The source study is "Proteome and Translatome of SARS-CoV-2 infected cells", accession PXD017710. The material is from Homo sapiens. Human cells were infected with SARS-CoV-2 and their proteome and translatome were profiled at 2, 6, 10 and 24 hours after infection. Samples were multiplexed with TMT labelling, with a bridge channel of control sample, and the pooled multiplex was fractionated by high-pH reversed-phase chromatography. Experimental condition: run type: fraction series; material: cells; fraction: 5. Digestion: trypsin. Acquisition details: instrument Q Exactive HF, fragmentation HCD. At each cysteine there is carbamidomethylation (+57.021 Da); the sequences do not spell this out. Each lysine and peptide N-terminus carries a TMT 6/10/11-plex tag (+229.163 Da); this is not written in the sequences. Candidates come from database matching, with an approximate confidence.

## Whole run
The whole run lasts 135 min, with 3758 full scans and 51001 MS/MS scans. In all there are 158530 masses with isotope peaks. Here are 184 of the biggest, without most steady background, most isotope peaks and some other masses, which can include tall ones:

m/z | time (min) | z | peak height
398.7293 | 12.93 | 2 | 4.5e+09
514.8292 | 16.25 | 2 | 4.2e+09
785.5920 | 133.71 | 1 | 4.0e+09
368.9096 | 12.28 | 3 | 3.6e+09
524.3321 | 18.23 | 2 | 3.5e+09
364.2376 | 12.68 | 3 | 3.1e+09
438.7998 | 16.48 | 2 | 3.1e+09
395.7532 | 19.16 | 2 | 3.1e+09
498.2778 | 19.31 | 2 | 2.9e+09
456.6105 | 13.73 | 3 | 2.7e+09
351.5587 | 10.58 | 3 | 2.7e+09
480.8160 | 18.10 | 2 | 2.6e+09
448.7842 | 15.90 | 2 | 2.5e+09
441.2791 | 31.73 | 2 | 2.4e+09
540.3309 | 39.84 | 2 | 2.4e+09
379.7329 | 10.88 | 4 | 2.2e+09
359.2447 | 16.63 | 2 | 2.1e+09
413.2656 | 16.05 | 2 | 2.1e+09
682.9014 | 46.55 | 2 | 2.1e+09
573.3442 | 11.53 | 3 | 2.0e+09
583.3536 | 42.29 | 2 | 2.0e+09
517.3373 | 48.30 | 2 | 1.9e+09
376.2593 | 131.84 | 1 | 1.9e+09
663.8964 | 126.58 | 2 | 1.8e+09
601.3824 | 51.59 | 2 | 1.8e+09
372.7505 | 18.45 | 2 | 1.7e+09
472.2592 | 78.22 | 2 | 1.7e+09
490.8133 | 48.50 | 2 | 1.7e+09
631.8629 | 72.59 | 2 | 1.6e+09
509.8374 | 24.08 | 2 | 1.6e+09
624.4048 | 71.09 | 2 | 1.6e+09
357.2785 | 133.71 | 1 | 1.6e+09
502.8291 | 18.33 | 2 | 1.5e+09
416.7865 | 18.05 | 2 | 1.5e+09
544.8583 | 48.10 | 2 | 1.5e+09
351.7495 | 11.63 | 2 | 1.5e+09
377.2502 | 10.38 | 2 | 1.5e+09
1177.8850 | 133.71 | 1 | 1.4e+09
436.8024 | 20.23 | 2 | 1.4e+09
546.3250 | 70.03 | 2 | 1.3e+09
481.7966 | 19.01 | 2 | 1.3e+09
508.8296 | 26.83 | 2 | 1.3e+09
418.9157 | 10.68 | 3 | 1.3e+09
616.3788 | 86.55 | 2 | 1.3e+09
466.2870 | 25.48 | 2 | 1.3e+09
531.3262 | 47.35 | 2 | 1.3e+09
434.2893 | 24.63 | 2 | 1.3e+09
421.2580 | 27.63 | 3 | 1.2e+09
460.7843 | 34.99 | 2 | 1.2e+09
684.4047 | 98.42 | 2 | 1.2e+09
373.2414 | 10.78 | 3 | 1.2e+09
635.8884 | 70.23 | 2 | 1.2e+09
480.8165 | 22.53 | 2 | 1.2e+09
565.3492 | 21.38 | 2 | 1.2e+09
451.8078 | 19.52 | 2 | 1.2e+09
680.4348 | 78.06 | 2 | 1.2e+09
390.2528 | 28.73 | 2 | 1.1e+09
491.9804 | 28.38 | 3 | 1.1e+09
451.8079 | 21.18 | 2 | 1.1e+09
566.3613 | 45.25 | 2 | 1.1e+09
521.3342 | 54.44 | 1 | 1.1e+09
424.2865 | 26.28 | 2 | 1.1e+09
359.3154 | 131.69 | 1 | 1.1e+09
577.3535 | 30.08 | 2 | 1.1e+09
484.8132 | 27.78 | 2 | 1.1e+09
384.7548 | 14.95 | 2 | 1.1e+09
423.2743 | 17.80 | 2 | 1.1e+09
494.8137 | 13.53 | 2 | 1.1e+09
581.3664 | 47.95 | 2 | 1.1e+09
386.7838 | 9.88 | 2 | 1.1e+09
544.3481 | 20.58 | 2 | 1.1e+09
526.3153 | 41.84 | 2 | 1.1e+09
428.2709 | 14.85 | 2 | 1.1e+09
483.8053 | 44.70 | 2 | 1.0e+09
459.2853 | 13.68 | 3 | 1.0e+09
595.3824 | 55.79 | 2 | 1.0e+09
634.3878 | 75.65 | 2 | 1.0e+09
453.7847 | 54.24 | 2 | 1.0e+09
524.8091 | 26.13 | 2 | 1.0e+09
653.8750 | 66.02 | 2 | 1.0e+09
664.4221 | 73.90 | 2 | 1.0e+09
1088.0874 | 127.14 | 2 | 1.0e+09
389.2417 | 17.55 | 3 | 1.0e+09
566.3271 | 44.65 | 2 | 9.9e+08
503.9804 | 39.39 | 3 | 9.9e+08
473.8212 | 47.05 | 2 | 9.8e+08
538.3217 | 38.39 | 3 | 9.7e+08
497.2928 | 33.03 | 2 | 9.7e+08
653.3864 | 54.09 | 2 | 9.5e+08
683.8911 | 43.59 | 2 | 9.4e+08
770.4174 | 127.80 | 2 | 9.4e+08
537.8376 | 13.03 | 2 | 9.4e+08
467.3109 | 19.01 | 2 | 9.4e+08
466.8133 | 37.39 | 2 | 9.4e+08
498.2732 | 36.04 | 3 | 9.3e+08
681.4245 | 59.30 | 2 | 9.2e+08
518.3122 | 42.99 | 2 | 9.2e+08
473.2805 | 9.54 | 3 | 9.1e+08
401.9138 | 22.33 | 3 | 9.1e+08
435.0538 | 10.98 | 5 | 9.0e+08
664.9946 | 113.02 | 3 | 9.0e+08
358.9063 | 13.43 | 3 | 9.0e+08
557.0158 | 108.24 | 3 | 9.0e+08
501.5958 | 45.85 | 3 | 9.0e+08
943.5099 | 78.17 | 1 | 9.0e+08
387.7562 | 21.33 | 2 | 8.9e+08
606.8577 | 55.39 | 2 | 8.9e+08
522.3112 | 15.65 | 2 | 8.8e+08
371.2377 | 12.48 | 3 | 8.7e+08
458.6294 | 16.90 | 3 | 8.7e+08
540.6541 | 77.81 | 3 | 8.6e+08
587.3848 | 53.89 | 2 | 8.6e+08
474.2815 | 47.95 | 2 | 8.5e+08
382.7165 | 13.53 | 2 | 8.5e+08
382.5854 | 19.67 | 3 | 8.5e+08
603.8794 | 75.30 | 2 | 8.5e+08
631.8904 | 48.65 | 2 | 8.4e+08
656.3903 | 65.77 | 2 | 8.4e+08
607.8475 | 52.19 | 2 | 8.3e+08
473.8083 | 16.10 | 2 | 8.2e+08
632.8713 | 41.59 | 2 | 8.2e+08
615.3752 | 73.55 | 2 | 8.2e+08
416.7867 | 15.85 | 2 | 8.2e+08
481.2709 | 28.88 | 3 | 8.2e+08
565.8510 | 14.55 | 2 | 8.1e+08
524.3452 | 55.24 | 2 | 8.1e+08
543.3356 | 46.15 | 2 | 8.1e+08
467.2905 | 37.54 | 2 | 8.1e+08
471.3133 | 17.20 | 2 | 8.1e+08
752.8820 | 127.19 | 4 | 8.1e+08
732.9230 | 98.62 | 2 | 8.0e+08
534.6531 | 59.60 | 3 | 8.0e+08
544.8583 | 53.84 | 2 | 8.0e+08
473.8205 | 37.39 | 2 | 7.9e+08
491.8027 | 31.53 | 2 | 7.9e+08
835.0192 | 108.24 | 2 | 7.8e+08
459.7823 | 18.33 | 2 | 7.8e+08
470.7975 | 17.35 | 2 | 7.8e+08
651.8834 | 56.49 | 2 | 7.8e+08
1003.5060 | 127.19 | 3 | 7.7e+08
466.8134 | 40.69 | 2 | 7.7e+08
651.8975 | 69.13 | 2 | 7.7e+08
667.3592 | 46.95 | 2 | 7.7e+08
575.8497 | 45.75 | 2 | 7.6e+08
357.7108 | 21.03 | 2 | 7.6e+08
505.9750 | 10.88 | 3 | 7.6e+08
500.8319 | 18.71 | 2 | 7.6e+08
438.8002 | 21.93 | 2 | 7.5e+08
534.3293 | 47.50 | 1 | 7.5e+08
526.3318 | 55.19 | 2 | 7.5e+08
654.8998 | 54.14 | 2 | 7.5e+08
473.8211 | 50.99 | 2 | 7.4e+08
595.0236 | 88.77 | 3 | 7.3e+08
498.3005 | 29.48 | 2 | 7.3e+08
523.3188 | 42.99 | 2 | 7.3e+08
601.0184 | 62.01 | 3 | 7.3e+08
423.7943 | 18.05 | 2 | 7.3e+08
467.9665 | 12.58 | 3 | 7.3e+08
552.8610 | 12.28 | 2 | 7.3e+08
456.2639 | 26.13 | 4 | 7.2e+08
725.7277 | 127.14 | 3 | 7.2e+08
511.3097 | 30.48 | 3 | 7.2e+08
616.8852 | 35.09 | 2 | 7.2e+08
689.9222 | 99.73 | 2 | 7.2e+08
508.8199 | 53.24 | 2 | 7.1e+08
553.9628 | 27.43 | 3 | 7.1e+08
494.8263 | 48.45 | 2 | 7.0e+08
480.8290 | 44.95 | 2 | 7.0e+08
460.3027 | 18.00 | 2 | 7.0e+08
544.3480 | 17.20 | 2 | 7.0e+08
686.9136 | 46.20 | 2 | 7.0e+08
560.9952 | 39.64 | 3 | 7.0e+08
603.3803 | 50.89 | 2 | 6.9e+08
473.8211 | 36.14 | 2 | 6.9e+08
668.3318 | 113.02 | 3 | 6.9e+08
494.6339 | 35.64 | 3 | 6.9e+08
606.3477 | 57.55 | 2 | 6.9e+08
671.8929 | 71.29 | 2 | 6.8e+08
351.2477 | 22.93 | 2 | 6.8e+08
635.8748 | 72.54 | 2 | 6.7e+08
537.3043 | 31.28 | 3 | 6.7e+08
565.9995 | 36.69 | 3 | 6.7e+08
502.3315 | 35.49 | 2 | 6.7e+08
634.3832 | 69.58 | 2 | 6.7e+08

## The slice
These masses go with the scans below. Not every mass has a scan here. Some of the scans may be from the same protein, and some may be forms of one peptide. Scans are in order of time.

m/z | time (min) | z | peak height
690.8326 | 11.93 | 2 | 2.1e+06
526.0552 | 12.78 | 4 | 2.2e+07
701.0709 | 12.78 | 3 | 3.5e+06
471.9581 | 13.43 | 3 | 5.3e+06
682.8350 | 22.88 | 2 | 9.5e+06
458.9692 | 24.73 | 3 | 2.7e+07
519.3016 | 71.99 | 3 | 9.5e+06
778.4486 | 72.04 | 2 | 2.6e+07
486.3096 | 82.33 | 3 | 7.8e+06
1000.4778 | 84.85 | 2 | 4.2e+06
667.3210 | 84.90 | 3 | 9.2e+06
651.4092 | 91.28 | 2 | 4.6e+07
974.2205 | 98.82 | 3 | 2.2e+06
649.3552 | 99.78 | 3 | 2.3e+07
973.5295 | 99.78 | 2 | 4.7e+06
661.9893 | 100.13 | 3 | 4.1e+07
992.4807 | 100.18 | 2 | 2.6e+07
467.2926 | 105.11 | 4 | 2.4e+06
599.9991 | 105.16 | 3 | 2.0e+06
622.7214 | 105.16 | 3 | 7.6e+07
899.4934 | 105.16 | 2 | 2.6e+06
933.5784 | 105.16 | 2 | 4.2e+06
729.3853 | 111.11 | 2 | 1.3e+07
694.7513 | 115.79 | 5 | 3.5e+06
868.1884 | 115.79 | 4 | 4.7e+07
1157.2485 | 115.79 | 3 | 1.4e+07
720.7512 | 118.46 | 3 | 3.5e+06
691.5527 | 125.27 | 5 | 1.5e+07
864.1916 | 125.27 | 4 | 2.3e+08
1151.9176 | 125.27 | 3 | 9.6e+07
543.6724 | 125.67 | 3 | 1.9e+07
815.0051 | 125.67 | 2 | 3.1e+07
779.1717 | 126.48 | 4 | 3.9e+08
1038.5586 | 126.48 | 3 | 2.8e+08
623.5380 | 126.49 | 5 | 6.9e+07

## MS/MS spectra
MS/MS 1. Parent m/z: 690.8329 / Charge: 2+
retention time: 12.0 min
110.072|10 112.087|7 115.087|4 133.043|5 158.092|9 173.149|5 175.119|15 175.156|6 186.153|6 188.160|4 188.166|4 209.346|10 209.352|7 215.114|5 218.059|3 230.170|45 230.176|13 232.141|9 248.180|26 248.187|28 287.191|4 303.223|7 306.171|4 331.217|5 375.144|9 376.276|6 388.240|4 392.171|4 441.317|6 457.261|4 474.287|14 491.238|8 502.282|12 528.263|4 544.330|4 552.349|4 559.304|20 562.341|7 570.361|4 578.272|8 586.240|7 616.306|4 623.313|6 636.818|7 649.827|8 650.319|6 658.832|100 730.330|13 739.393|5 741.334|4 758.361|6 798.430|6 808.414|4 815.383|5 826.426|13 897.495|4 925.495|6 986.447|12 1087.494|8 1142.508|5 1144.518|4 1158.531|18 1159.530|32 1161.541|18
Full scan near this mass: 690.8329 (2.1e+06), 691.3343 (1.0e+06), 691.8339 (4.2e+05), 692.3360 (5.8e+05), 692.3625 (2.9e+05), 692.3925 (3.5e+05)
Suggested sequence: TGNGPM(+15.99)SVCGR
Chance of being right: 0.99
Could also be: nothing close
Fragment assignments: [(112.09, "Imm-R-NH3"), (133.04, "Imm-C(cam)"), (158.09, "y1-NH3"), (175.12, "y1"), (215.11, "y2-NH3"), (230.17, "intact tag"), (232.14, "y2"), (303.22, "a1"), (331.22, "b1"), (375.14, "y3-NH3"), (388.24, "b2"), (392.17, "y3"), (474.29, "a3"), (491.24, "y4"), (502.28, "b3"), (559.30, "b4"), (578.27, "y5"), (658.83, "precursor-CH4SO^2+"), (739.39, "b6-CH4SO"), (758.36, "y7-CH4SO"), (815.38, "y8-CH4SO"), (826.43, "b7-CH4SO"), (925.50, "b8-CH4SO"), (986.45, "y10-CH4SO")]

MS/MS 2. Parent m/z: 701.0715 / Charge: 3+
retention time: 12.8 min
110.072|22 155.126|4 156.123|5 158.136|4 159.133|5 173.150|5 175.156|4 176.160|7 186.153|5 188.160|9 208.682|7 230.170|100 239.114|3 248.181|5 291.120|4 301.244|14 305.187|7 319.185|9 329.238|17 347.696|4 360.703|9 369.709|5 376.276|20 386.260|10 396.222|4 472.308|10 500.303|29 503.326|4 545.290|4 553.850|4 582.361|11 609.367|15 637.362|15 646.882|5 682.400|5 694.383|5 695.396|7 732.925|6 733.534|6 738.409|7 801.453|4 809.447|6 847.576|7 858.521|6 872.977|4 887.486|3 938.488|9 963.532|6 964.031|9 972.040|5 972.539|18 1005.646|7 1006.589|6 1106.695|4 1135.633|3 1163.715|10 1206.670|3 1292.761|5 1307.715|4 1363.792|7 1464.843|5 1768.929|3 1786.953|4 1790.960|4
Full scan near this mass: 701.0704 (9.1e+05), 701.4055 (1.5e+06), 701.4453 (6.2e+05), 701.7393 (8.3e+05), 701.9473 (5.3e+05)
Suggested sequence: VGNHTAEGTGTNKK
Chance of being right: 0.99
Could also be: nothing close
Fragment assignments: [(110.07, "Imm-H"), (230.17, "intact tag"), (239.11, "internal HT"), (301.24, "a1"), (319.19, "b4^2+"), (329.24, "b1"), (360.70, "b5-H2O^2+"), (369.71, "b5^2+"), (376.28, "y1"), (386.26, "b2"), (396.22, "b6-H2O^2+"), (472.31, "a3"), (500.30, "b3"), (503.33, "y5^2+"), (553.85, "y6^2+"), (582.36, "y7^2+"), (609.37, "a4"), (637.36, "b4"), (646.88, "y8^2+"), (682.40, "y9^2+"), (695.40, "precursor-NH3^3+"), (732.93, "y10^2+"), (733.53, "y2"), (738.41, "b5"), (801.45, "y11^2+"), (809.45, "b6"), (847.58, "y3"), (938.49, "b7"), (1005.65, "y5"), (1106.70, "y6"), (1163.72, "y7"), (1292.76, "y8"), (1363.79, "y9"), (1464.84, "y10")]

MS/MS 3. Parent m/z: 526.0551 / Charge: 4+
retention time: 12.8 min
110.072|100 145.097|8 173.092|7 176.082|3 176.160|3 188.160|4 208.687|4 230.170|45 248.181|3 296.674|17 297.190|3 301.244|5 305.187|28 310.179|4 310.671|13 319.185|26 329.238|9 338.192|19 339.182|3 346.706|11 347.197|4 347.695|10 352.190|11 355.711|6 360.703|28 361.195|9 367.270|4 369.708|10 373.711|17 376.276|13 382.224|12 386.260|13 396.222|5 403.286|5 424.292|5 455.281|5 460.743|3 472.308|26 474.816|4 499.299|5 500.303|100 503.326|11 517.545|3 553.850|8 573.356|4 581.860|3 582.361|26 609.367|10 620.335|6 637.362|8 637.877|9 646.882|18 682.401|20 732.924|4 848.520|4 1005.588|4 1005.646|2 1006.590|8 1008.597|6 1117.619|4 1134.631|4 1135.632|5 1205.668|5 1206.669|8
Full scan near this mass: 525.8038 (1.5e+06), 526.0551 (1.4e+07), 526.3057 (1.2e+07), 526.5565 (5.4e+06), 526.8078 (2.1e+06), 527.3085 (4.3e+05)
Same neutral mass as scan 2, in a different charge state and at about the same time. Shared peaks include scan 2's y1, y5, y5^2+, y6^2+, y7^2+, y8^2+, y9^2+ and y10^2+.
Suggested sequence: VGNHTAEGTGTNKK
Chance of being right: 0.99
Could also be: nothing close
Fragment assignments: [(110.07, "Imm-H"), (145.10, "internal TA-CO"), (173.09, "internal TA"), (230.17, "intact tag"), (301.24, "a1"), (310.18, "b4-H2O^2+"), (310.67, "b4-NH3^2+"), (319.19, "b4^2+"), (329.24, "b1"), (360.70, "b5-H2O^2+"), (361.20, "b5-NH3^2+"), (367.27, "y2^2+"), (369.71, "b5^2+"), (376.28, "y1"), (386.26, "b2"), (396.22, "b6-H2O^2+"), (424.29, "y3^2+"), (460.74, "b7-H2O^2+"), (472.31, "a3"), (474.82, "y4^2+"), (500.30, "b3"), (503.33, "y5^2+"), (553.85, "y6^2+"), (573.36, "y7-H2O^2+"), (582.36, "y7^2+"), (609.37, "a4"), (620.34, "b4-NH3"), (637.36, "b4"), (637.88, "y8-H2O^2+"), (646.88, "y8^2+"), (682.40, "y9^2+"), (732.92, "y10^2+"), (1005.65, "y5")]

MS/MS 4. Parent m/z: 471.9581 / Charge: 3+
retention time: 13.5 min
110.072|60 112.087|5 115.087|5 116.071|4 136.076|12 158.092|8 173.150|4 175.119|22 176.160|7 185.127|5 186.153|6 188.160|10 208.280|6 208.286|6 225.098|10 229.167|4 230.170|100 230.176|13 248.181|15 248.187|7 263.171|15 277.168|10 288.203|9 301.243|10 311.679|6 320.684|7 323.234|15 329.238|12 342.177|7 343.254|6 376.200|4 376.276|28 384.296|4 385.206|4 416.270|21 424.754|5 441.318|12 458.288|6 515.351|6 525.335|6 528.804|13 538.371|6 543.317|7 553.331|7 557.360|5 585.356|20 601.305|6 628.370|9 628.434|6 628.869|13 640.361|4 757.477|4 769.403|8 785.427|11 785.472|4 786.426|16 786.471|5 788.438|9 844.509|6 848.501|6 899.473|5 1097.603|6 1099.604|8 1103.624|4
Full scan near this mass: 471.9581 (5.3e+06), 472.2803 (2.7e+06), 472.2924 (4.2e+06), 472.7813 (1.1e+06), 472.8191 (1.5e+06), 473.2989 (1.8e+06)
Suggested sequence: VSHSELRK
Chance of being right: 0.99
Could also be: nothing close
Fragment assignments: [(110.07, "Imm-H"), (112.09, "Imm-R-NH3"), (230.17, "intact tag"), (277.17, "b3^2+"), (301.24, "a1"), (311.68, "b4-H2O^2+"), (320.68, "b4^2+"), (323.23, "y3^2+"), (329.24, "b1"), (376.20, "b5-H2O^2+"), (376.28, "y1"), (385.21, "b5^2+"), (416.27, "b2"), (515.35, "y2-NH3"), (525.34, "a3"), (543.32, "y7^2+"), (553.33, "b3"), (628.43, "y3-NH3"), (640.36, "b4"), (757.48, "y4-NH3"), (769.40, "b5"), (844.51, "y5-NH3")]

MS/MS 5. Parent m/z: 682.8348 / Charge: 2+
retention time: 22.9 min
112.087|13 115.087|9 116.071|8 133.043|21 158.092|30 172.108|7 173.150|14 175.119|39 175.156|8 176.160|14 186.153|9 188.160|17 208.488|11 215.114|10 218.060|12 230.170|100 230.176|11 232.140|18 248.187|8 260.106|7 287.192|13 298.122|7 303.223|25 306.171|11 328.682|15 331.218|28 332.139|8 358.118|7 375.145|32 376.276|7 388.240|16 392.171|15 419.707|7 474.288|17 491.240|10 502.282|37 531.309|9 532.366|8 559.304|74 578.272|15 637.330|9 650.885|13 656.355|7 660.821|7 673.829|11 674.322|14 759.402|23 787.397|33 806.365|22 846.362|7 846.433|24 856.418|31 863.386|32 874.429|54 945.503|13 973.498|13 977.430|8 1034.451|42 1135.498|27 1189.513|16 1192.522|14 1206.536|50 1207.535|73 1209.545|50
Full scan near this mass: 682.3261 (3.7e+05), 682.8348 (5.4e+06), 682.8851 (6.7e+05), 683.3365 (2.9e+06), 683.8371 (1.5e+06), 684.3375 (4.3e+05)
Compared with scan 1, this peptide measures about 16.00 Da lighter. Recurring here: that scan's b2, b3, b4, y1, y2, y3, y4 and y5.
Suggested sequence: TGNGPMSVCGR
Chance of being right: 0.99
Could also be: nothing close
Fragment assignments: [(112.09, "Imm-R-NH3"), (133.04, "Imm-C(cam)"), (158.09, "y1-NH3"), (175.12, "y1"), (215.11, "y2-NH3"), (218.06, "internal CG"), (230.17, "intact tag"), (232.14, "y2"), (260.11, "internal VC"), (303.22, "a1"), (331.22, "b1"), (375.15, "y3-NH3"), (388.24, "b2"), (392.17, "y3"), (474.29, "a3"), (491.24, "y4"), (502.28, "b3"), (531.31, "a4"), (559.30, "b4"), (578.27, "y5"), (656.36, "b5"), (673.83, "precursor-H2O^2+"), (674.32, "precursor-NH3^2+"), (759.40, "a6"), (787.40, "b6"), (806.37, "y7"), (846.36, "y8-NH3"), (846.43, "a7"), (856.42, "b7-H2O"), (863.39, "y8"), (874.43, "b7"), (945.50, "a8"), (973.50, "b8"), (977.43, "y9"), (1034.45, "y10")]

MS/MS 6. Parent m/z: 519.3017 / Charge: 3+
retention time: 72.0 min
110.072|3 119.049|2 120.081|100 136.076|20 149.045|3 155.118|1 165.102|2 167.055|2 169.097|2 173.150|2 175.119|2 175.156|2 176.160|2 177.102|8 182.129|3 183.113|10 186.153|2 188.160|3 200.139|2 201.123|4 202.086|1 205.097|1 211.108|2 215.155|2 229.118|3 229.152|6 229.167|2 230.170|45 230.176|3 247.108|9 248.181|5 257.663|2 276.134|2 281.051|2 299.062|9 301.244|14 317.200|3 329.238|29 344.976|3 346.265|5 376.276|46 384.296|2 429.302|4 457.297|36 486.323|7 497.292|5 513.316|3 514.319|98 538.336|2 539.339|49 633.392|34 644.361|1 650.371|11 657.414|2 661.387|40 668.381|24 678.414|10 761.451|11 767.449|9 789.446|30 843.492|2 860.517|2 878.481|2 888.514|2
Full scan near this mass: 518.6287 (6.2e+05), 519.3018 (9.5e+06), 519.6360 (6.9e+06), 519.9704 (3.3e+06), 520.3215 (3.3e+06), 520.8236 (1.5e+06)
Suggested sequence: VQGFQVEYK
Chance of being right: 0.99
Could also be: nothing close
Fragment assignments: [(120.08, "Imm-F"), (136.08, "Imm-Y"), (177.10, "internal GF-CO"), (201.12, "internal VE-CO"), (205.10, "internal GF"), (211.11, "internal VE-H2O"), (229.12, "internal VE"), (230.17, "intact tag"), (276.13, "internal FQ"), (301.24, "a1"), (329.24, "b1"), (376.28, "y1"), (429.30, "a2"), (457.30, "b2"), (486.32, "a3"), (497.29, "b3-NH3"), (514.32, "b3"), (539.34, "y2"), (633.39, "a4"), (644.36, "b4-NH3"), (650.37, "y3-H2O"), (661.39, "b4"), (668.38, "y3"), (761.45, "a5"), (767.45, "y4"), (789.45, "b5"), (860.52, "a6"), (878.48, "y5-NH3"), (888.51, "b6")]

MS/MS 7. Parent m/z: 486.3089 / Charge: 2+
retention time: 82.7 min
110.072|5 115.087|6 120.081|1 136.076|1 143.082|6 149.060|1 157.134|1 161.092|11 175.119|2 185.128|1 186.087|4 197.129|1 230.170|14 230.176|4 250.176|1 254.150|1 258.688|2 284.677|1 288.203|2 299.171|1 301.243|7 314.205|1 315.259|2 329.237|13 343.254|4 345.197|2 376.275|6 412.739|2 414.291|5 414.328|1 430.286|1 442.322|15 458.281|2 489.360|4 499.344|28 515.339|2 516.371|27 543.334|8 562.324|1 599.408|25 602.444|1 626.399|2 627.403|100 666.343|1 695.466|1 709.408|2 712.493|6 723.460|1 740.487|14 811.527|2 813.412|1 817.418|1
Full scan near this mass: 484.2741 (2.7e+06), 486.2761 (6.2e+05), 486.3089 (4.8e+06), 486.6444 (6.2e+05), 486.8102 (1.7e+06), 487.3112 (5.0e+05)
Suggested sequence: VLGQLAAA
Chance of being right: 0.99
Could also be: nothing close
Fragment assignments: [(143.08, "y2-H2O"), (157.13, "internal LA-CO"), (161.09, "y2"), (185.13, "internal LA"), (186.09, "internal GQ"), (230.17, "intact tag"), (299.17, "internal LGQ"), (301.24, "a1"), (329.24, "b1"), (414.33, "a2"), (442.32, "b2"), (499.34, "b3"), (599.41, "a4"), (627.40, "b4"), (712.49, "a5"), (723.46, "b5-NH3"), (740.49, "b5"), (811.53, "b6")]

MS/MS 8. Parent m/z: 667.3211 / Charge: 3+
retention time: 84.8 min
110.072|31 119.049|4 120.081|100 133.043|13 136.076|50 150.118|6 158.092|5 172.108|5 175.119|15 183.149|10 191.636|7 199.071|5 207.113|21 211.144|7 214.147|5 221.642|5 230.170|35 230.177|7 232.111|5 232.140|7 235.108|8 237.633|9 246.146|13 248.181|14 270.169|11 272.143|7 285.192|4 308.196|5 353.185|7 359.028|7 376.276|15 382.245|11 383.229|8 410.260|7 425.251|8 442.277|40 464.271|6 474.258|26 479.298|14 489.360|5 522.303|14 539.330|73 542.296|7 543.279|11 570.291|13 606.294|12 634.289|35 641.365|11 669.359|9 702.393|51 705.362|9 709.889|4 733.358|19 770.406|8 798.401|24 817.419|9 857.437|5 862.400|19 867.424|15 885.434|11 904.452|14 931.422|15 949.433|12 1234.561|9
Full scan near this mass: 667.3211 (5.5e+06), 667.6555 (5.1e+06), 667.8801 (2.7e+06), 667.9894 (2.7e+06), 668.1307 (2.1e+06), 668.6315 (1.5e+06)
Suggested sequence: PM(+15.99)CVESFSDYPPLGR
Chance of being right: 0.95
Could also be: P(+15.99)MCVESFSDYPPLGR, 0.05
Too few site-determining ions to place the modification firmly.
Fragment assignments under the best match: [(120.08, "Imm-F"), (133.04, "Imm-C(cam)"), (136.08, "Imm-Y"), (158.09, "y1-NH3"), (175.12, "y1"), (183.15, "internal PL-CO"), (207.11, "internal SF-CO"), (211.14, "internal PL"), (221.64, "y4^2+"), (230.17, "intact tag"), (232.14, "y2"), (235.11, "internal SF"), (270.17, "y5^2+"), (308.20, "internal PPL"), (410.26, "b2-CH4SO"), (425.25, "y4-NH3"), (442.28, "y4"), (474.26, "b2"), (522.30, "y5-NH3"), (539.33, "y5"), (570.29, "b3-CH4SO"), (606.29, "a3"), (634.29, "b3"), (669.36, "b4-CH4SO"), (702.39, "y6"), (705.36, "a4"), (733.36, "b4"), (798.40, "b5-CH4SO"), (817.42, "y7"), (862.40, "b5"), (885.43, "b6-CH4SO"), (904.45, "y8"), (931.42, "b6-H2O"), (949.43, "b6"), (1234.56, "b9-CH4SO")]

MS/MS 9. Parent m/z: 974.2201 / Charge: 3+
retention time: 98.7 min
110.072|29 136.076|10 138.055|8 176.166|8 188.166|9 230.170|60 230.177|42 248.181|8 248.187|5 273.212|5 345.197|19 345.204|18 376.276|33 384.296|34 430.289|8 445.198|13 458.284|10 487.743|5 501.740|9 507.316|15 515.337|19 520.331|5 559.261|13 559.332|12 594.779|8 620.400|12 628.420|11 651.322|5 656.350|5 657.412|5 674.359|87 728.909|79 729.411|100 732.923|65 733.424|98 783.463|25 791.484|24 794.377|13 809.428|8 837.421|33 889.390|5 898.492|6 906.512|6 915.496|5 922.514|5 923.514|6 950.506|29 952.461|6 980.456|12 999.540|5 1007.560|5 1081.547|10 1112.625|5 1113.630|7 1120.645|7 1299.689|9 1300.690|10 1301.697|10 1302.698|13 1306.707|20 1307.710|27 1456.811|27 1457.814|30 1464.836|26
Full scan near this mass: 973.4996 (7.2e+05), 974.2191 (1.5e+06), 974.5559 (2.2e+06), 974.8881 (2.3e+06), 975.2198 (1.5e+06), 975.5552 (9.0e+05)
Suggested sequence: unidentified

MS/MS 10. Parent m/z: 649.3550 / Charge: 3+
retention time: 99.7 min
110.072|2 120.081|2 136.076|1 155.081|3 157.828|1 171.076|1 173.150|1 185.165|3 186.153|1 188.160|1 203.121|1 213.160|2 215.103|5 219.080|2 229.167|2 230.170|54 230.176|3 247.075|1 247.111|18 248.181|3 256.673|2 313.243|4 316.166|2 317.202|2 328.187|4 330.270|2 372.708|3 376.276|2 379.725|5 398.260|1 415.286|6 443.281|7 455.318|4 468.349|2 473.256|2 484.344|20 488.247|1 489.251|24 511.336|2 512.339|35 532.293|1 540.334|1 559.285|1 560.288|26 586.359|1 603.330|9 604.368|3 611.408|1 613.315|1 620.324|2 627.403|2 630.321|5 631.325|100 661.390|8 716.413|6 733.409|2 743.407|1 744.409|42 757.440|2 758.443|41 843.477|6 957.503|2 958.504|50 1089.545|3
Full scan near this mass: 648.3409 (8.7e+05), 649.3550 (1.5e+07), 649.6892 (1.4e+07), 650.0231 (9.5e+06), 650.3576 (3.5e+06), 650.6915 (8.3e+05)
Suggested sequence: SGDAAIVDMVPGKPM
Chance of being right: 0.99
Could also be: nothing close
Fragment assignments: [(155.08, "internal PG"), (185.17, "internal IV-CO"), (213.16, "internal IV"), (215.10, "internal VD"), (219.08, "internal DM-CO"), (230.17, "intact tag"), (247.08, "internal DM"), (247.11, "y2"), (317.20, "b1"), (328.19, "internal IVD"), (379.73, "y5^2+"), (415.29, "internal GK"), (455.32, "internal KP"), (489.25, "b3"), (512.34, "internal PGK"), (532.29, "a4"), (560.29, "b4"), (586.36, "y3-H2O"), (603.33, "a5"), (604.37, "y3"), (611.41, "internal VPGK"), (613.32, "b5-H2O"), (631.33, "b5"), (661.39, "y4"), (716.41, "a6"), (744.41, "b6"), (758.44, "y5"), (843.48, "b7"), (958.50, "b8"), (1089.55, "b9")]

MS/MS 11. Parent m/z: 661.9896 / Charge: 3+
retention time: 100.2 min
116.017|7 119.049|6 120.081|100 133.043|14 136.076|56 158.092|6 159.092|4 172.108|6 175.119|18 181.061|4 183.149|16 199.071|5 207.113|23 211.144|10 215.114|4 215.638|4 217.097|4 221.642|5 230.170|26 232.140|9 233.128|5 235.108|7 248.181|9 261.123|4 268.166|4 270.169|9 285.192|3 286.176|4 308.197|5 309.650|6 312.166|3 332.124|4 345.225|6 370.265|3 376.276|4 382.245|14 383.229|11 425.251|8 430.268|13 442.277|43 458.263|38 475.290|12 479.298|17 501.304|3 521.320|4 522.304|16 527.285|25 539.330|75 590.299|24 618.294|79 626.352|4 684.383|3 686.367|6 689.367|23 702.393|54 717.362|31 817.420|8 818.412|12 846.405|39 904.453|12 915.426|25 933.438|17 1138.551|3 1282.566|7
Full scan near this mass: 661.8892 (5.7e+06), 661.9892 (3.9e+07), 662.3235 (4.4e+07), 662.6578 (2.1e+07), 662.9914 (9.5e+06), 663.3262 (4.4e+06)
Relative to scan 8, the neutral mass is about 15.99 Da lighter. Shared peaks include scan 8's y2, y4, y4^2+, y5, y5^2+, y6, y7 and y8. Shifted by that mass: scan 8's b2 to 458.26, b3 to 618.29, b4 to 717.36, b5 to 846.41, b6 to 933.44.
Suggested sequence: PMCVESFSDYPPLGR
Chance of being right: 0.99
Could also be: nothing close
Fragment assignments: [(120.08, "Imm-F"), (133.04, "Imm-C(cam)"), (136.08, "Imm-Y"), (158.09, "y1-NH3"), (175.12, "y1"), (183.15, "internal PL-CO"), (207.11, "internal SF-CO"), (211.14, "internal PL"), (215.11, "y2-NH3"), (217.10, "internal SF-H2O"), (221.64, "y4^2+"), (230.17, "intact tag"), (232.14, "y2"), (233.13, "internal YP-CO"), (235.11, "internal SF"), (261.12, "internal YP"), (268.17, "internal PLG"), (270.17, "y5^2+"), (308.20, "internal PPL"), (345.23, "y3"), (425.25, "y4-NH3"), (430.27, "a2"), (442.28, "y4"), (458.26, "b2"), (522.30, "y5-NH3"), (539.33, "y5"), (590.30, "a3"), (618.29, "b3"), (689.37, "a4"), (702.39, "y6"), (717.36, "b4"), (817.42, "y7"), (818.41, "a5"), (846.41, "b5"), (904.45, "y8"), (915.43, "b6-H2O"), (933.44, "b6"), (1138.55, "y10"), (1282.57, "b9")]

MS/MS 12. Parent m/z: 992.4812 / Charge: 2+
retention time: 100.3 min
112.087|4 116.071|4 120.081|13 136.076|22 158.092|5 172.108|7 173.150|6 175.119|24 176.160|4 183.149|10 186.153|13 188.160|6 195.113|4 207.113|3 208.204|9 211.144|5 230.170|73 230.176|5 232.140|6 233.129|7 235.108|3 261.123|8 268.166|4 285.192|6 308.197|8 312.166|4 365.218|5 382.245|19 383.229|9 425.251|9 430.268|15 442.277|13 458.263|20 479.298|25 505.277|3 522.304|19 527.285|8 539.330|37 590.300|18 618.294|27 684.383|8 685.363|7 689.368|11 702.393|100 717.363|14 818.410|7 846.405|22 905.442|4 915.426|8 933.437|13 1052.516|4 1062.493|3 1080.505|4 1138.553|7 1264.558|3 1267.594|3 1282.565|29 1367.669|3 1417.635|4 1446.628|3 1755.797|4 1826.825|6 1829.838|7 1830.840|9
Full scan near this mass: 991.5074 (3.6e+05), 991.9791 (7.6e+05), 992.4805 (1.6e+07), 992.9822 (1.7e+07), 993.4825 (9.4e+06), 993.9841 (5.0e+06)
The same neutral mass as scan 11, at another charge and at about the same time. The peaks in common include scan 11's b6, b9, y1, y2, y4, y5, y6 and y10.
Suggested sequence: PMCVESFSDYPPLGR
Chance of being right: 0.99
Could also be: nothing close
Fragment assignments: [(112.09, "Imm-R-NH3"), (120.08, "Imm-F"), (136.08, "Imm-Y"), (158.09, "y1-NH3"), (175.12, "y1"), (183.15, "internal PL-CO"), (195.11, "internal PP"), (207.11, "internal SF-CO"), (211.14, "internal PL"), (230.17, "intact tag"), (232.14, "y2"), (233.13, "internal YP-CO"), (235.11, "internal SF"), (261.12, "internal YP"), (268.17, "internal PLG"), (308.20, "internal PPL"), (365.22, "internal PPLG"), (425.25, "y4-NH3"), (430.27, "a2"), (442.28, "y4"), (458.26, "b2"), (522.30, "y5-NH3"), (539.33, "y5"), (590.30, "a3"), (618.29, "b3"), (685.36, "y6-NH3"), (689.37, "a4"), (702.39, "y6"), (717.36, "b4"), (818.41, "a5"), (846.41, "b5"), (905.44, "a6"), (915.43, "b6-H2O"), (933.44, "b6"), (1052.52, "a7"), (1062.49, "b7-H2O"), (1080.51, "b7"), (1138.55, "y10"), (1264.56, "b9-H2O"), (1267.59, "y11"), (1282.57, "b9")]

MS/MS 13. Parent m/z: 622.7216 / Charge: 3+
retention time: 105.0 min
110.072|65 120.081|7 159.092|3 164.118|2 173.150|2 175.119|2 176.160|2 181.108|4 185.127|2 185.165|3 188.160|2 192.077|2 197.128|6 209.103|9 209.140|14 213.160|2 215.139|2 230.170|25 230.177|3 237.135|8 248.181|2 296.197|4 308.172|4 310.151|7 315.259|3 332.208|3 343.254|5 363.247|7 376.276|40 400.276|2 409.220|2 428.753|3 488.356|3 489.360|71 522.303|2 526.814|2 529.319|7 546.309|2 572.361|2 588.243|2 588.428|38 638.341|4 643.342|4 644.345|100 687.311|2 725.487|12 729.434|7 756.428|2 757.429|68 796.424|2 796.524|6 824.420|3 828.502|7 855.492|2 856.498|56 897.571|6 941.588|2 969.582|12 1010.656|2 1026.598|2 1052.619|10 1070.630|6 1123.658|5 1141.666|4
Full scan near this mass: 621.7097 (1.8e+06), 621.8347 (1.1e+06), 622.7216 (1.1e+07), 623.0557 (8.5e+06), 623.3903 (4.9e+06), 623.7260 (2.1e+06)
Suggested sequence: LGEDIVITAHVLK
Chance of being right: 0.99
Could also be: nothing close
Fragment assignments: [(110.07, "Imm-H"), (181.11, "internal AH-CO"), (185.17, "internal IV-CO"), (197.13, "internal IT-H2O"), (209.10, "internal AH"), (209.14, "internal HV-CO"), (213.16, "internal IV"), (215.14, "internal IT"), (230.17, "intact tag"), (237.14, "internal HV"), (308.17, "internal AHV"), (310.15, "internal TAH"), (315.26, "a1"), (343.25, "b1"), (363.25, "y4^2+"), (376.28, "y1"), (400.28, "b2"), (409.22, "internal TAHV"), (489.36, "y2"), (529.32, "b3"), (588.43, "y3"), (644.35, "b4"), (725.49, "y4"), (729.43, "a5"), (757.43, "b5"), (796.52, "y5"), (828.50, "a6"), (856.50, "b6"), (897.57, "y6"), (941.59, "a7"), (969.58, "b7"), (1010.66, "y7"), (1052.62, "b8-H2O"), (1070.63, "b8"), (1123.66, "b9-H2O"), (1141.67, "b9")]

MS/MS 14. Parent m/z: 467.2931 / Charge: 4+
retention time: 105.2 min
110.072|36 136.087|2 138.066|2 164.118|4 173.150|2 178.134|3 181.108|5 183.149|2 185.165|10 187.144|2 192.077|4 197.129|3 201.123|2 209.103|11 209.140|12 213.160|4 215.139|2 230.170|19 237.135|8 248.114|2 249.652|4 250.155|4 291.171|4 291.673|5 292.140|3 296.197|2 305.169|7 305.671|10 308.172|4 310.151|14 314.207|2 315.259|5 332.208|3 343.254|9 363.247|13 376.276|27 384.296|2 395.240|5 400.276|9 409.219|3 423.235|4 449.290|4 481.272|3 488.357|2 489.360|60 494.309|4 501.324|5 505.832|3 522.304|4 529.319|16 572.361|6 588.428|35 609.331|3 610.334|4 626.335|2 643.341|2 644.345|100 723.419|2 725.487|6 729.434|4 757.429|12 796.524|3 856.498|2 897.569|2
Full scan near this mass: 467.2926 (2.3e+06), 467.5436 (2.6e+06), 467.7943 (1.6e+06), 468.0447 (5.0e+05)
The same neutral mass as scan 13, in a different charge state and at about the same time. The peaks in common include scan 13's b6, y1, y2, y3, y4, y4^2+, y5 and y6.
Suggested sequence: LGEDIVITAHVLK
Chance of being right: 0.99
Could also be: nothing close
Fragment assignments: [(110.07, "Imm-H"), (181.11, "internal AH-CO"), (185.17, "internal IV-CO"), (187.14, "internal IT-CO"), (197.13, "internal IT-H2O"), (209.10, "internal AH"), (209.14, "internal HV-CO"), (213.16, "internal IV"), (215.14, "internal IT"), (230.17, "intact tag"), (237.14, "internal HV"), (292.14, "internal TAH-H2O"), (296.20, "internal VIT-H2O"), (308.17, "internal AHV"), (310.15, "internal TAH"), (314.21, "internal VIT"), (315.26, "a1"), (343.25, "b1"), (363.25, "y4^2+"), (376.28, "y1"), (400.28, "b2"), (409.22, "internal TAHV"), (423.24, "internal ITAH"), (449.29, "y6^2+"), (489.36, "y2"), (501.32, "a3"), (505.83, "y7^2+"), (529.32, "b3"), (588.43, "y3"), (626.34, "b4-H2O"), (644.35, "b4"), (725.49, "y4"), (729.43, "a5"), (757.43, "b5"), (796.52, "y5"), (856.50, "b6"), (897.57, "y6")]

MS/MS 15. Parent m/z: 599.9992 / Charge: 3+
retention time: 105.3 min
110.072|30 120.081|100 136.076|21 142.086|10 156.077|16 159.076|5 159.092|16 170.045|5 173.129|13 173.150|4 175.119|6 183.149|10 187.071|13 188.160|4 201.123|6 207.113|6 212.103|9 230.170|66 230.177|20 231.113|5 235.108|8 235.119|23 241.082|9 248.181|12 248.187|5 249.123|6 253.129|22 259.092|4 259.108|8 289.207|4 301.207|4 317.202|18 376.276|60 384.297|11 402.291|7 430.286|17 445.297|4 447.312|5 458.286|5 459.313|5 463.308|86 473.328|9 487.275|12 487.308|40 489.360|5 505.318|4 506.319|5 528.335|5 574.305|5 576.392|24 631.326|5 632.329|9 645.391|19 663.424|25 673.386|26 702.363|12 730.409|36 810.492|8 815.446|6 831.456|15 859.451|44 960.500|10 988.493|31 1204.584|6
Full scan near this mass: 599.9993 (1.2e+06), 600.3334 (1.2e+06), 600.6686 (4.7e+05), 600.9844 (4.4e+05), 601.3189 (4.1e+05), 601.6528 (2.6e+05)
Suggested sequence: SIGWGEEFSLSK
Chance of being right: 0.99
Could also be: nothing close
Fragment assignments: [(120.08, "Imm-F"), (159.08, "internal GE-CO"), (159.09, "Imm-W"), (173.13, "internal SL-CO"), (187.07, "internal GE"), (201.12, "internal SL"), (207.11, "internal FS-CO"), (230.17, "intact tag"), (235.11, "internal FS"), (241.08, "internal EE-H2O"), (259.09, "internal EE"), (289.21, "a1"), (317.20, "b1"), (376.28, "y1"), (402.29, "a2"), (430.29, "b2"), (445.30, "y2-H2O"), (459.31, "a3"), (463.31, "y2"), (487.31, "b3"), (576.39, "y3"), (645.39, "a4"), (663.42, "y4"), (673.39, "b4"), (730.41, "b5"), (810.49, "y5"), (831.46, "a6"), (859.45, "b6"), (960.50, "a7"), (988.49, "b7"), (1204.58, "b9-H2O")]

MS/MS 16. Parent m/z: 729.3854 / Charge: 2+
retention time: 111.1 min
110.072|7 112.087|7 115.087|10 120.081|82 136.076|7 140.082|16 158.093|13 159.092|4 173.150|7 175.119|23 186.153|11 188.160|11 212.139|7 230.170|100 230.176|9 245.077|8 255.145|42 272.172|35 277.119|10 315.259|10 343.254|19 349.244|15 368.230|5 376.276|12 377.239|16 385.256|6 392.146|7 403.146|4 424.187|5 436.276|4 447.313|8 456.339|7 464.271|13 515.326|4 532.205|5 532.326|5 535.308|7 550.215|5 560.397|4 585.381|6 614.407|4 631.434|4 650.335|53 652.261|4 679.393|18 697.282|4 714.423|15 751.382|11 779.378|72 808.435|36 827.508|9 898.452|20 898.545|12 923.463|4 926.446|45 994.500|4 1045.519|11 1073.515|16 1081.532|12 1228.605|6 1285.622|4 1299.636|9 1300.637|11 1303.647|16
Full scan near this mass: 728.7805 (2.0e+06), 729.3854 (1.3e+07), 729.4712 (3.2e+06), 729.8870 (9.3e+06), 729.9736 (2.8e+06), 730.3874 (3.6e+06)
Suggested sequence: FSADEFFIPR
Chance of being right: 0.99
Could also be: nothing close
Fragment assignments: [(112.09, "Imm-R-NH3"), (120.08, "Imm-F"), (158.09, "y1-NH3"), (175.12, "y1"), (230.17, "intact tag"), (245.08, "internal DE"), (255.15, "y2-NH3"), (272.17, "y2"), (277.12, "internal EF"), (349.24, "a1"), (368.23, "y3-NH3"), (377.24, "b1"), (385.26, "y3"), (392.15, "internal DEF"), (403.15, "internal SADE"), (424.19, "internal EFF"), (436.28, "a2"), (464.27, "b2"), (532.33, "y4"), (535.31, "b3"), (650.34, "b4"), (679.39, "y5"), (751.38, "a5"), (779.38, "b5"), (808.44, "y6"), (898.45, "a6"), (923.46, "y7"), (926.45, "b6"), (994.50, "y8"), (1045.52, "a7"), (1073.52, "b7"), (1081.53, "y9")]

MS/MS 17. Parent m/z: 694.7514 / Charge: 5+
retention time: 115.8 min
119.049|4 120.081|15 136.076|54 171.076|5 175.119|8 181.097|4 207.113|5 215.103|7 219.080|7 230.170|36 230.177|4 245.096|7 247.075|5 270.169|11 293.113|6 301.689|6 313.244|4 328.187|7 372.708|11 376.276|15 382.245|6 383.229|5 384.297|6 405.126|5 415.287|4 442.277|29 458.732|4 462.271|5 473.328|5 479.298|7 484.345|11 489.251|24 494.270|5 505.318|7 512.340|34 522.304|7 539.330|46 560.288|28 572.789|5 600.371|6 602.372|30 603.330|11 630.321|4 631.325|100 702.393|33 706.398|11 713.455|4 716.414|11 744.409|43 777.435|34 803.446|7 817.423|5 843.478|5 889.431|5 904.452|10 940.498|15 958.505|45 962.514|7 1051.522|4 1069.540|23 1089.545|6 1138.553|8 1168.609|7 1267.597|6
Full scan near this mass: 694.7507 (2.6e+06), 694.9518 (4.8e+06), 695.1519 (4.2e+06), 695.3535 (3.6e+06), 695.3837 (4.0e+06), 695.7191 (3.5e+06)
Against scan 8, this peptide measures about 1469.78 Da heavier. Recurring here: that scan's y1, y4, y5, y5^2+, y6, y7 and y8.
Suggested sequence: SGDAAIVDMVPGKPM(+15.99)CVESFSDYPPLGR
Chance of being right: 0.95
Could also be: nothing close
Fragment assignments: [(120.08, "Imm-F"), (136.08, "Imm-Y"), (175.12, "y1"), (215.10, "internal VD"), (219.08, "internal DM-CO"), (230.17, "intact tag"), (245.10, "internal PM(+15.99)"), (247.08, "internal DM"), (270.17, "y5^2+"), (328.19, "internal IVD"), (405.13, "internal PM(+15.99)C"), (415.29, "internal GK"), (442.28, "y4"), (489.25, "b3"), (512.34, "internal PGK"), (522.30, "y5-NH3"), (539.33, "y5"), (560.29, "b4"), (603.33, "a5"), (631.33, "b5"), (702.39, "y6"), (716.41, "a6"), (744.41, "b6"), (817.42, "y7"), (843.48, "b7"), (904.45, "y8"), (940.50, "b8-H2O"), (958.51, "b8"), (1051.52, "y9"), (1089.55, "b9"), (1138.55, "y10"), (1267.60, "y11")]

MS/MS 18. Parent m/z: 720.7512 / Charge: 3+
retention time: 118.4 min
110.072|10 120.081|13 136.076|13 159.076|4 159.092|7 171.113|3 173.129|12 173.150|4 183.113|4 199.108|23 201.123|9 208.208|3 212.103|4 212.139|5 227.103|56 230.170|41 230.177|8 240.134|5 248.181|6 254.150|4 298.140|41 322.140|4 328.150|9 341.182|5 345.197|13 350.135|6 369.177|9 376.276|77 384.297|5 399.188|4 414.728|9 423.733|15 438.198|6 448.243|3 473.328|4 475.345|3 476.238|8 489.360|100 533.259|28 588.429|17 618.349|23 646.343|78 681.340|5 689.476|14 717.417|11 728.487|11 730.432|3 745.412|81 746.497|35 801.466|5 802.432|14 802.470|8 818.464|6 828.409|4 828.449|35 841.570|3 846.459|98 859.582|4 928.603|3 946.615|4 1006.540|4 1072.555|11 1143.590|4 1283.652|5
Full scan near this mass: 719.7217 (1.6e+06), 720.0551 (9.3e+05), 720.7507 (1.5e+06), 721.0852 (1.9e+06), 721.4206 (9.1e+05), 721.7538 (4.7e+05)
Suggested sequence: DMGLVTPEAASLGTVIK
Chance of being right: 0.99
Could also be: nothing close
Fragment assignments: [(159.08, "internal AS"), (171.11, "internal GL"), (173.13, "internal VT-CO"), (183.11, "internal VT-H2O"), (199.11, "internal TP"), (201.12, "internal VT"), (227.10, "internal PE"), (230.17, "intact tag"), (298.14, "internal PEA"), (328.15, "internal TPE"), (345.20, "b1"), (369.18, "internal PEAA"), (376.28, "y1"), (399.19, "internal TPEA"), (448.24, "a2"), (476.24, "b2"), (489.36, "y2"), (533.26, "b3"), (588.43, "y3"), (618.35, "a4"), (646.34, "b4"), (689.48, "y4"), (717.42, "a5"), (728.49, "y5-H2O"), (745.41, "b5"), (746.50, "y5"), (818.46, "a6"), (828.45, "b6-H2O"), (841.57, "y6-H2O"), (846.46, "b6"), (859.58, "y6"), (928.60, "y7-H2O"), (946.62, "y7"), (1072.56, "b8"), (1143.59, "b9"), (1283.65, "b11-H2O")]

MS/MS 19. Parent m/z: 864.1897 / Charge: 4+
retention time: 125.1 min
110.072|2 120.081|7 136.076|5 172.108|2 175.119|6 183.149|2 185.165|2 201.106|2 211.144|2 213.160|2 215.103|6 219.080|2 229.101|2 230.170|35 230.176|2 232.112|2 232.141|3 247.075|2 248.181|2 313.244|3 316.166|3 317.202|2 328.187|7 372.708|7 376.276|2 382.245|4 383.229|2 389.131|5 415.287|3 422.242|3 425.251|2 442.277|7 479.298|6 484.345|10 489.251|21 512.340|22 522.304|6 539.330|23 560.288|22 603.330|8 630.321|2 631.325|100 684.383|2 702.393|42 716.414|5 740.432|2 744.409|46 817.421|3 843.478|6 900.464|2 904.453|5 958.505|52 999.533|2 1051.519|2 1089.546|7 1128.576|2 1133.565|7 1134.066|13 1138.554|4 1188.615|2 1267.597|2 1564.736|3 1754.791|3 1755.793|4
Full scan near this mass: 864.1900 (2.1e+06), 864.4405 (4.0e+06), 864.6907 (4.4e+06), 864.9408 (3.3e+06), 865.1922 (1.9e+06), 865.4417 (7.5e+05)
Relative to scan 17, the neutral mass is about 15.99 Da lighter. Shared peaks include scan 17's y4, y5, y6, y7, y8, y9, y10 and y11.
Suggested sequence: SGDAAIVDMVPGKPMCVESFSDYPPLGR
Chance of being right: 0.99
Could also be: nothing close
Fragment assignments: [(120.08, "Imm-F"), (136.08, "Imm-Y"), (175.12, "y1"), (183.15, "internal PL-CO"), (185.17, "internal IV-CO"), (201.11, "internal PM-CO"), (211.14, "internal PL"), (213.16, "internal IV"), (215.10, "internal VD"), (219.08, "internal DM-CO"), (229.10, "internal PM"), (230.17, "intact tag"), (232.14, "y2"), (247.08, "internal DM"), (317.20, "b1"), (328.19, "internal IVD"), (389.13, "internal PMC"), (415.29, "internal GK"), (425.25, "y4-NH3"), (442.28, "y4"), (489.25, "b3"), (512.34, "internal PGK"), (522.30, "y5-NH3"), (539.33, "y5"), (560.29, "b4"), (603.33, "a5"), (631.33, "b5"), (702.39, "y6"), (716.41, "a6"), (740.43, "internal PGKPM"), (744.41, "b6"), (817.42, "y7"), (843.48, "b7"), (900.46, "internal PGKPMC"), (904.45, "y8"), (958.51, "b8"), (1051.52, "y9"), (1089.55, "b9"), (1133.57, "y18^2+"), (1134.07, "y18^2+ M+1"), (1138.55, "y10"), (1188.62, "b10"), (1267.60, "y11"), (1754.79, "y15"), (1755.79, "y15 M+1")]

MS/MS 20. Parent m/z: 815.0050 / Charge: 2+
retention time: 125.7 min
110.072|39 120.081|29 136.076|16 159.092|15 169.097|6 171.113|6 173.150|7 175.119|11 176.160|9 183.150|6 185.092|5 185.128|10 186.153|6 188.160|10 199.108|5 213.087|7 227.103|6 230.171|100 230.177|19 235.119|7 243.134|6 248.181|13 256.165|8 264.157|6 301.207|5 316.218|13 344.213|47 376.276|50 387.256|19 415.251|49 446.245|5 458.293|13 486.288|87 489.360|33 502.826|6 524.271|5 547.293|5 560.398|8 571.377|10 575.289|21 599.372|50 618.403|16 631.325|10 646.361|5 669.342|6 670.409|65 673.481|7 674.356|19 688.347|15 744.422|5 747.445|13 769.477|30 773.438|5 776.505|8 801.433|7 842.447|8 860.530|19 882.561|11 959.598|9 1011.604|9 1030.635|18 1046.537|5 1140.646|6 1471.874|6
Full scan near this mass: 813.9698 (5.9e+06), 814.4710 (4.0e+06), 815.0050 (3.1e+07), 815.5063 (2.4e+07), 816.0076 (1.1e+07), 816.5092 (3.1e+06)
Suggested sequence: NAAIAVLEELK
Chance of being right: 0.99
Could also be: nothing close
Fragment assignments: [(171.11, "internal AV"), (185.13, "internal AI"), (230.17, "intact tag"), (243.13, "internal LE"), (256.17, "internal AAI"), (316.22, "a1"), (344.21, "b1"), (376.28, "y1"), (387.26, "a2"), (415.25, "b2"), (458.29, "a3"), (486.29, "b3"), (489.36, "y2"), (571.38, "a4"), (599.37, "b4"), (618.40, "y3"), (670.41, "b5"), (747.45, "y4"), (769.48, "b6"), (860.53, "y5"), (882.56, "b7"), (959.60, "y6"), (1011.60, "b8"), (1030.64, "y7"), (1140.65, "b9")]

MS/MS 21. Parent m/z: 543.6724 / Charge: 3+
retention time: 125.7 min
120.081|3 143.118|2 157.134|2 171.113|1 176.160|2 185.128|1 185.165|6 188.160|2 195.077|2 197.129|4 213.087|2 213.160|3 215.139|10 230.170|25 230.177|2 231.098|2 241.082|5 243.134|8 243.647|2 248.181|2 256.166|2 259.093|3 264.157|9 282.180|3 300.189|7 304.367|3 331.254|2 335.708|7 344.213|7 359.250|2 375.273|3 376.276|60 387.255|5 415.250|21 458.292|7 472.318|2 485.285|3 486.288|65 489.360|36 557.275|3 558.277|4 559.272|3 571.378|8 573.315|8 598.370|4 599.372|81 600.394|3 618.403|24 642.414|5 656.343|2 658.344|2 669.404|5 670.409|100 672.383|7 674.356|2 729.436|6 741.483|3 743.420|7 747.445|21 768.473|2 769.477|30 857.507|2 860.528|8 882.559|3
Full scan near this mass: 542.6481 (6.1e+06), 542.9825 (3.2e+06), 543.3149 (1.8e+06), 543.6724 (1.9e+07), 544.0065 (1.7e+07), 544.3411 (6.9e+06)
Same neutral mass as scan 20, at another charge and at about the same time. Recurring here: scan 20's b5, b6, b7, y1, y2, y3, y4 and y5.
Suggested sequence: NAAIAVLEELK
Chance of being right: 0.99
Could also be: nothing close
Fragment assignments: [(143.12, "internal AV-CO"), (157.13, "internal AI-CO"), (171.11, "internal AV"), (185.13, "internal AI"), (185.17, "internal VL-CO"), (213.16, "internal VL"), (215.14, "internal LE-CO"), (230.17, "intact tag"), (231.10, "internal EE-CO"), (241.08, "internal EE-H2O"), (243.13, "internal LE"), (256.17, "internal AAI"), (259.09, "internal EE"), (344.21, "b1"), (359.25, "y1-NH3"), (376.28, "y1"), (387.26, "a2"), (415.25, "b2"), (458.29, "a3"), (486.29, "b3"), (489.36, "y2"), (571.38, "a4"), (599.37, "b4"), (600.39, "y3-H2O"), (618.40, "y3"), (642.41, "a5"), (670.41, "b5"), (729.44, "y4-H2O"), (741.48, "a6"), (747.45, "y4"), (769.48, "b6"), (860.53, "y5"), (882.56, "b7")]

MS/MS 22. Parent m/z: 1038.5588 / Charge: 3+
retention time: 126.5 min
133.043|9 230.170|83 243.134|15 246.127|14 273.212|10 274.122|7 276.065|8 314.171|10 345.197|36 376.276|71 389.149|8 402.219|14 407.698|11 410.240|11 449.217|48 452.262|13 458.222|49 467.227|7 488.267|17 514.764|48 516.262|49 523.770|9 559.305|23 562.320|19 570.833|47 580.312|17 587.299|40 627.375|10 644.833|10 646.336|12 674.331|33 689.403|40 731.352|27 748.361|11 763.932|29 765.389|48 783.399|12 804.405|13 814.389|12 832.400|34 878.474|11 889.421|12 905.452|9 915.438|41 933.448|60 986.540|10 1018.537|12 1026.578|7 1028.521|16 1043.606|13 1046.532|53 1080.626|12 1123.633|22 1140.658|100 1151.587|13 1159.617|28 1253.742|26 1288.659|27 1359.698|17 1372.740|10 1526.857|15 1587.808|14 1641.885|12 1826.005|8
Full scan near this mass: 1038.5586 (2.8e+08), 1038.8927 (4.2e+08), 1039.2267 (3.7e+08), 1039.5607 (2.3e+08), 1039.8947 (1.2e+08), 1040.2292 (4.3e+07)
Suggested sequence: DGNASGTTLLEALDCILPPTRPTDK
Chance of being right: 0.99
Could also be: nothing close
Fragment assignments: [(133.04, "Imm-C(cam)"), (230.17, "intact tag"), (243.13, "internal LE"), (246.13, "internal CI-CO"), (274.12, "internal CI"), (276.07, "internal DC"), (314.17, "internal LEA"), (345.20, "b1"), (376.28, "y1"), (389.15, "internal LDC"), (402.22, "b2"), (452.26, "internal PPTR"), (488.27, "a3"), (516.26, "b3"), (559.31, "a4"), (562.32, "y8-NH3^2+"), (570.83, "y8^2+"), (587.30, "b4"), (627.38, "y9^2+"), (646.34, "a5"), (674.33, "b5"), (689.40, "y4"), (731.35, "b6"), (763.93, "y11^2+"), (804.41, "a7"), (814.39, "b7-H2O"), (832.40, "b7"), (905.45, "a8"), (915.44, "b8-H2O"), (933.45, "b8"), (1018.54, "a9"), (1026.58, "y7-NH3"), (1028.52, "b9-H2O"), (1043.61, "y7"), (1046.53, "b9"), (1123.63, "y8-NH3"), (1140.66, "y8"), (1159.62, "b10"), (1253.74, "y9"), (1288.66, "b11"), (1359.70, "b12"), (1526.86, "y11"), (1587.81, "b14"), (1641.89, "y12"), (1826.01, "y14")]

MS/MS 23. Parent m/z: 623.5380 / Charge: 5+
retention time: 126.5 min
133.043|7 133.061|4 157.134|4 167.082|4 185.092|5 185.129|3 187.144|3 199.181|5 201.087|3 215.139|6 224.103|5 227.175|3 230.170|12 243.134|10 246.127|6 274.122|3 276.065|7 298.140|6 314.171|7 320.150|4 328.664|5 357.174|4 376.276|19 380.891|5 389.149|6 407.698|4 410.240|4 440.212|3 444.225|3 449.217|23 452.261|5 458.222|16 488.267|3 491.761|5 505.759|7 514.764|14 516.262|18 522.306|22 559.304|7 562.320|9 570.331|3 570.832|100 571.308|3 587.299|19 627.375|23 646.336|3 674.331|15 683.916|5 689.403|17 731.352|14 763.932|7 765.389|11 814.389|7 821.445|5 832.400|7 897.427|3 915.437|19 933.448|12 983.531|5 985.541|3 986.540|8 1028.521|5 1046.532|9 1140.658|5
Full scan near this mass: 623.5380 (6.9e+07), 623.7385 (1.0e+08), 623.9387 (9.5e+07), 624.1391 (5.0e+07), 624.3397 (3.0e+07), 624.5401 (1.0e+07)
The same neutral mass as scan 22, at another charge and at about the same time. Shared peaks include that scan's b8, b9, y1, y4, y8, y8^2+, y9^2+ and y11^2+.
Suggested sequence: DGNASGTTLLEALDCILPPTRPTDK
Chance of being right: 0.99
Could also be: nothing close
Fragment assignments: [(133.04, "Imm-C(cam)"), (157.13, "internal AL-CO"), (185.13, "internal AL"), (187.14, "internal TL-CO"), (199.18, "internal LL-CO"), (201.09, "internal EA"), (215.14, "internal TL"), (227.18, "internal LL"), (230.17, "intact tag"), (243.13, "internal LE"), (246.13, "internal CI-CO"), (274.12, "internal CI"), (276.07, "internal DC"), (314.17, "internal LEA"), (376.28, "y1"), (380.89, "y8^3+"), (389.15, "internal LDC"), (452.26, "internal PPTR"), (488.27, "a3"), (516.26, "b3"), (522.31, "y7^2+"), (559.30, "a4"), (562.32, "y8-NH3^2+"), (570.83, "y8^2+"), (587.30, "b4"), (627.38, "y9^2+"), (646.34, "a5"), (674.33, "b5"), (683.92, "y10^2+"), (689.40, "y4"), (731.35, "b6"), (763.93, "y11^2+"), (814.39, "b7-H2O"), (821.45, "y12^2+"), (832.40, "b7"), (915.44, "b8-H2O"), (933.45, "b8"), (1028.52, "b9-H2O"), (1046.53, "b9"), (1140.66, "y8")]

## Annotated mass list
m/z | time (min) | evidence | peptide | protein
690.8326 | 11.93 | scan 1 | TGNGPM(+15.99)SVCGR | STAU1
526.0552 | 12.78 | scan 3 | VGNHTAEGTGTNKK | STAU1
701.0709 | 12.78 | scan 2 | VGNHTAEGTGTNKK | STAU1
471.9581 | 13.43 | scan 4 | VSHSELRK | PSPH
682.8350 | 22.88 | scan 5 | TGNGPMSVCGR | STAU1
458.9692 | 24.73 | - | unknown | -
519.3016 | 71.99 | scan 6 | VQGFQVEYK | STAU1
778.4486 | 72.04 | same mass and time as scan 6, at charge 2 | VQGFQVEYK | STAU1
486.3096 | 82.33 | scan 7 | VLGQLAAA | BCAR1
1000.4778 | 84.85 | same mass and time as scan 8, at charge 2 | PM(+15.99)CVESFSDYPPLGR (site uncertain) | EEF1A1 (or a close relative)
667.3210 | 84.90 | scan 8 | PM(+15.99)CVESFSDYPPLGR (site uncertain) | EEF1A1 (or a close relative)
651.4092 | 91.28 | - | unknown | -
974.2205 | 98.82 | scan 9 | unknown | -
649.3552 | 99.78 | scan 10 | SGDAAIVDMVPGKPM | EEF1A1 (or a close relative)
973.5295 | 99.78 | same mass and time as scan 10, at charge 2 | SGDAAIVDMVPGKPM | EEF1A1 (or a close relative)
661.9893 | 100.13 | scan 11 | PMCVESFSDYPPLGR | EEF1A1 (or a close relative)
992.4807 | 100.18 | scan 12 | PMCVESFSDYPPLGR | EEF1A1 (or a close relative)
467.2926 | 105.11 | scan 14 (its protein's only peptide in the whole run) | LGEDIVITAHVLK | ACOT13 (rests on one peptide)
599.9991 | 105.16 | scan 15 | SIGWGEEFSLSK | ZBTB8OS
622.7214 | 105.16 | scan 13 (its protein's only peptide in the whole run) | LGEDIVITAHVLK | ACOT13 (rests on one peptide)
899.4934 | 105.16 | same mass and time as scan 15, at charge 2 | SIGWGEEFSLSK | ZBTB8OS
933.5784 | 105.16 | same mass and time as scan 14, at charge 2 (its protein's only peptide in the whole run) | LGEDIVITAHVLK | ACOT13 (rests on one peptide)
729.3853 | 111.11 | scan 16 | FSADEFFIPR | ZBTB8OS
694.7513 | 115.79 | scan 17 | SGDAAIVDMVPGKPM(+15.99)CVESFSDYPPLGR | EEF1A1 (or a close relative)
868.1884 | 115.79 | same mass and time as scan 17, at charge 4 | SGDAAIVDMVPGKPM(+15.99)CVESFSDYPPLGR | EEF1A1 (or a close relative)
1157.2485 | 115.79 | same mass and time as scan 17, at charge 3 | SGDAAIVDMVPGKPM(+15.99)CVESFSDYPPLGR | EEF1A1 (or a close relative)
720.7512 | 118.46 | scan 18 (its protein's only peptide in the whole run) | DMGLVTPEAASLGTVIK | CDK12 (rests on one peptide)
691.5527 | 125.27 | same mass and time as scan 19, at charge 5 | SGDAAIVDMVPGKPMCVESFSDYPPLGR | EEF1A1 (or a close relative)
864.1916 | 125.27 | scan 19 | SGDAAIVDMVPGKPMCVESFSDYPPLGR | EEF1A1 (or a close relative)
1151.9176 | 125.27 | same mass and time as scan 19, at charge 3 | SGDAAIVDMVPGKPMCVESFSDYPPLGR | EEF1A1 (or a close relative)
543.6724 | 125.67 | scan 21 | NAAIAVLEELK | STAU1
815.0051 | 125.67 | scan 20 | NAAIAVLEELK | STAU1
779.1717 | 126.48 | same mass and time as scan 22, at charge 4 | DGNASGTTLLEALDCILPPTRPTDK | EEF1A1 (or a close relative)
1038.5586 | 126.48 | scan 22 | DGNASGTTLLEALDCILPPTRPTDK | EEF1A1 (or a close relative)
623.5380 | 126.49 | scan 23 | DGNASGTTLLEALDCILPPTRPTDK | EEF1A1 (or a close relative)

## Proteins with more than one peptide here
- Scans 1, 2, 3, 5, 6, 20 and 21: 4 peptides of Double-stranded RNA-binding protein Staufen homolog 1 (STAU1, O95793). These scans cover residues 240-250, 325-338, 499-507 and 566-576 of its 577 residues.
- Scans 8, 10, 11, 12, 17, 19, 22 and 23: 4 peptides of Elongation factor 1-alpha 1 (EEF1A1, P68104). These scans cover residues 220-244 and 396-423 of its 462 residues. Each could also come from a close relative.
- Scans 15 and 16: 2 peptides of Protein archease (ZBTB8OS, Q8IWT0). These scans cover residues 100-109 and 125-136 of its 167 residues.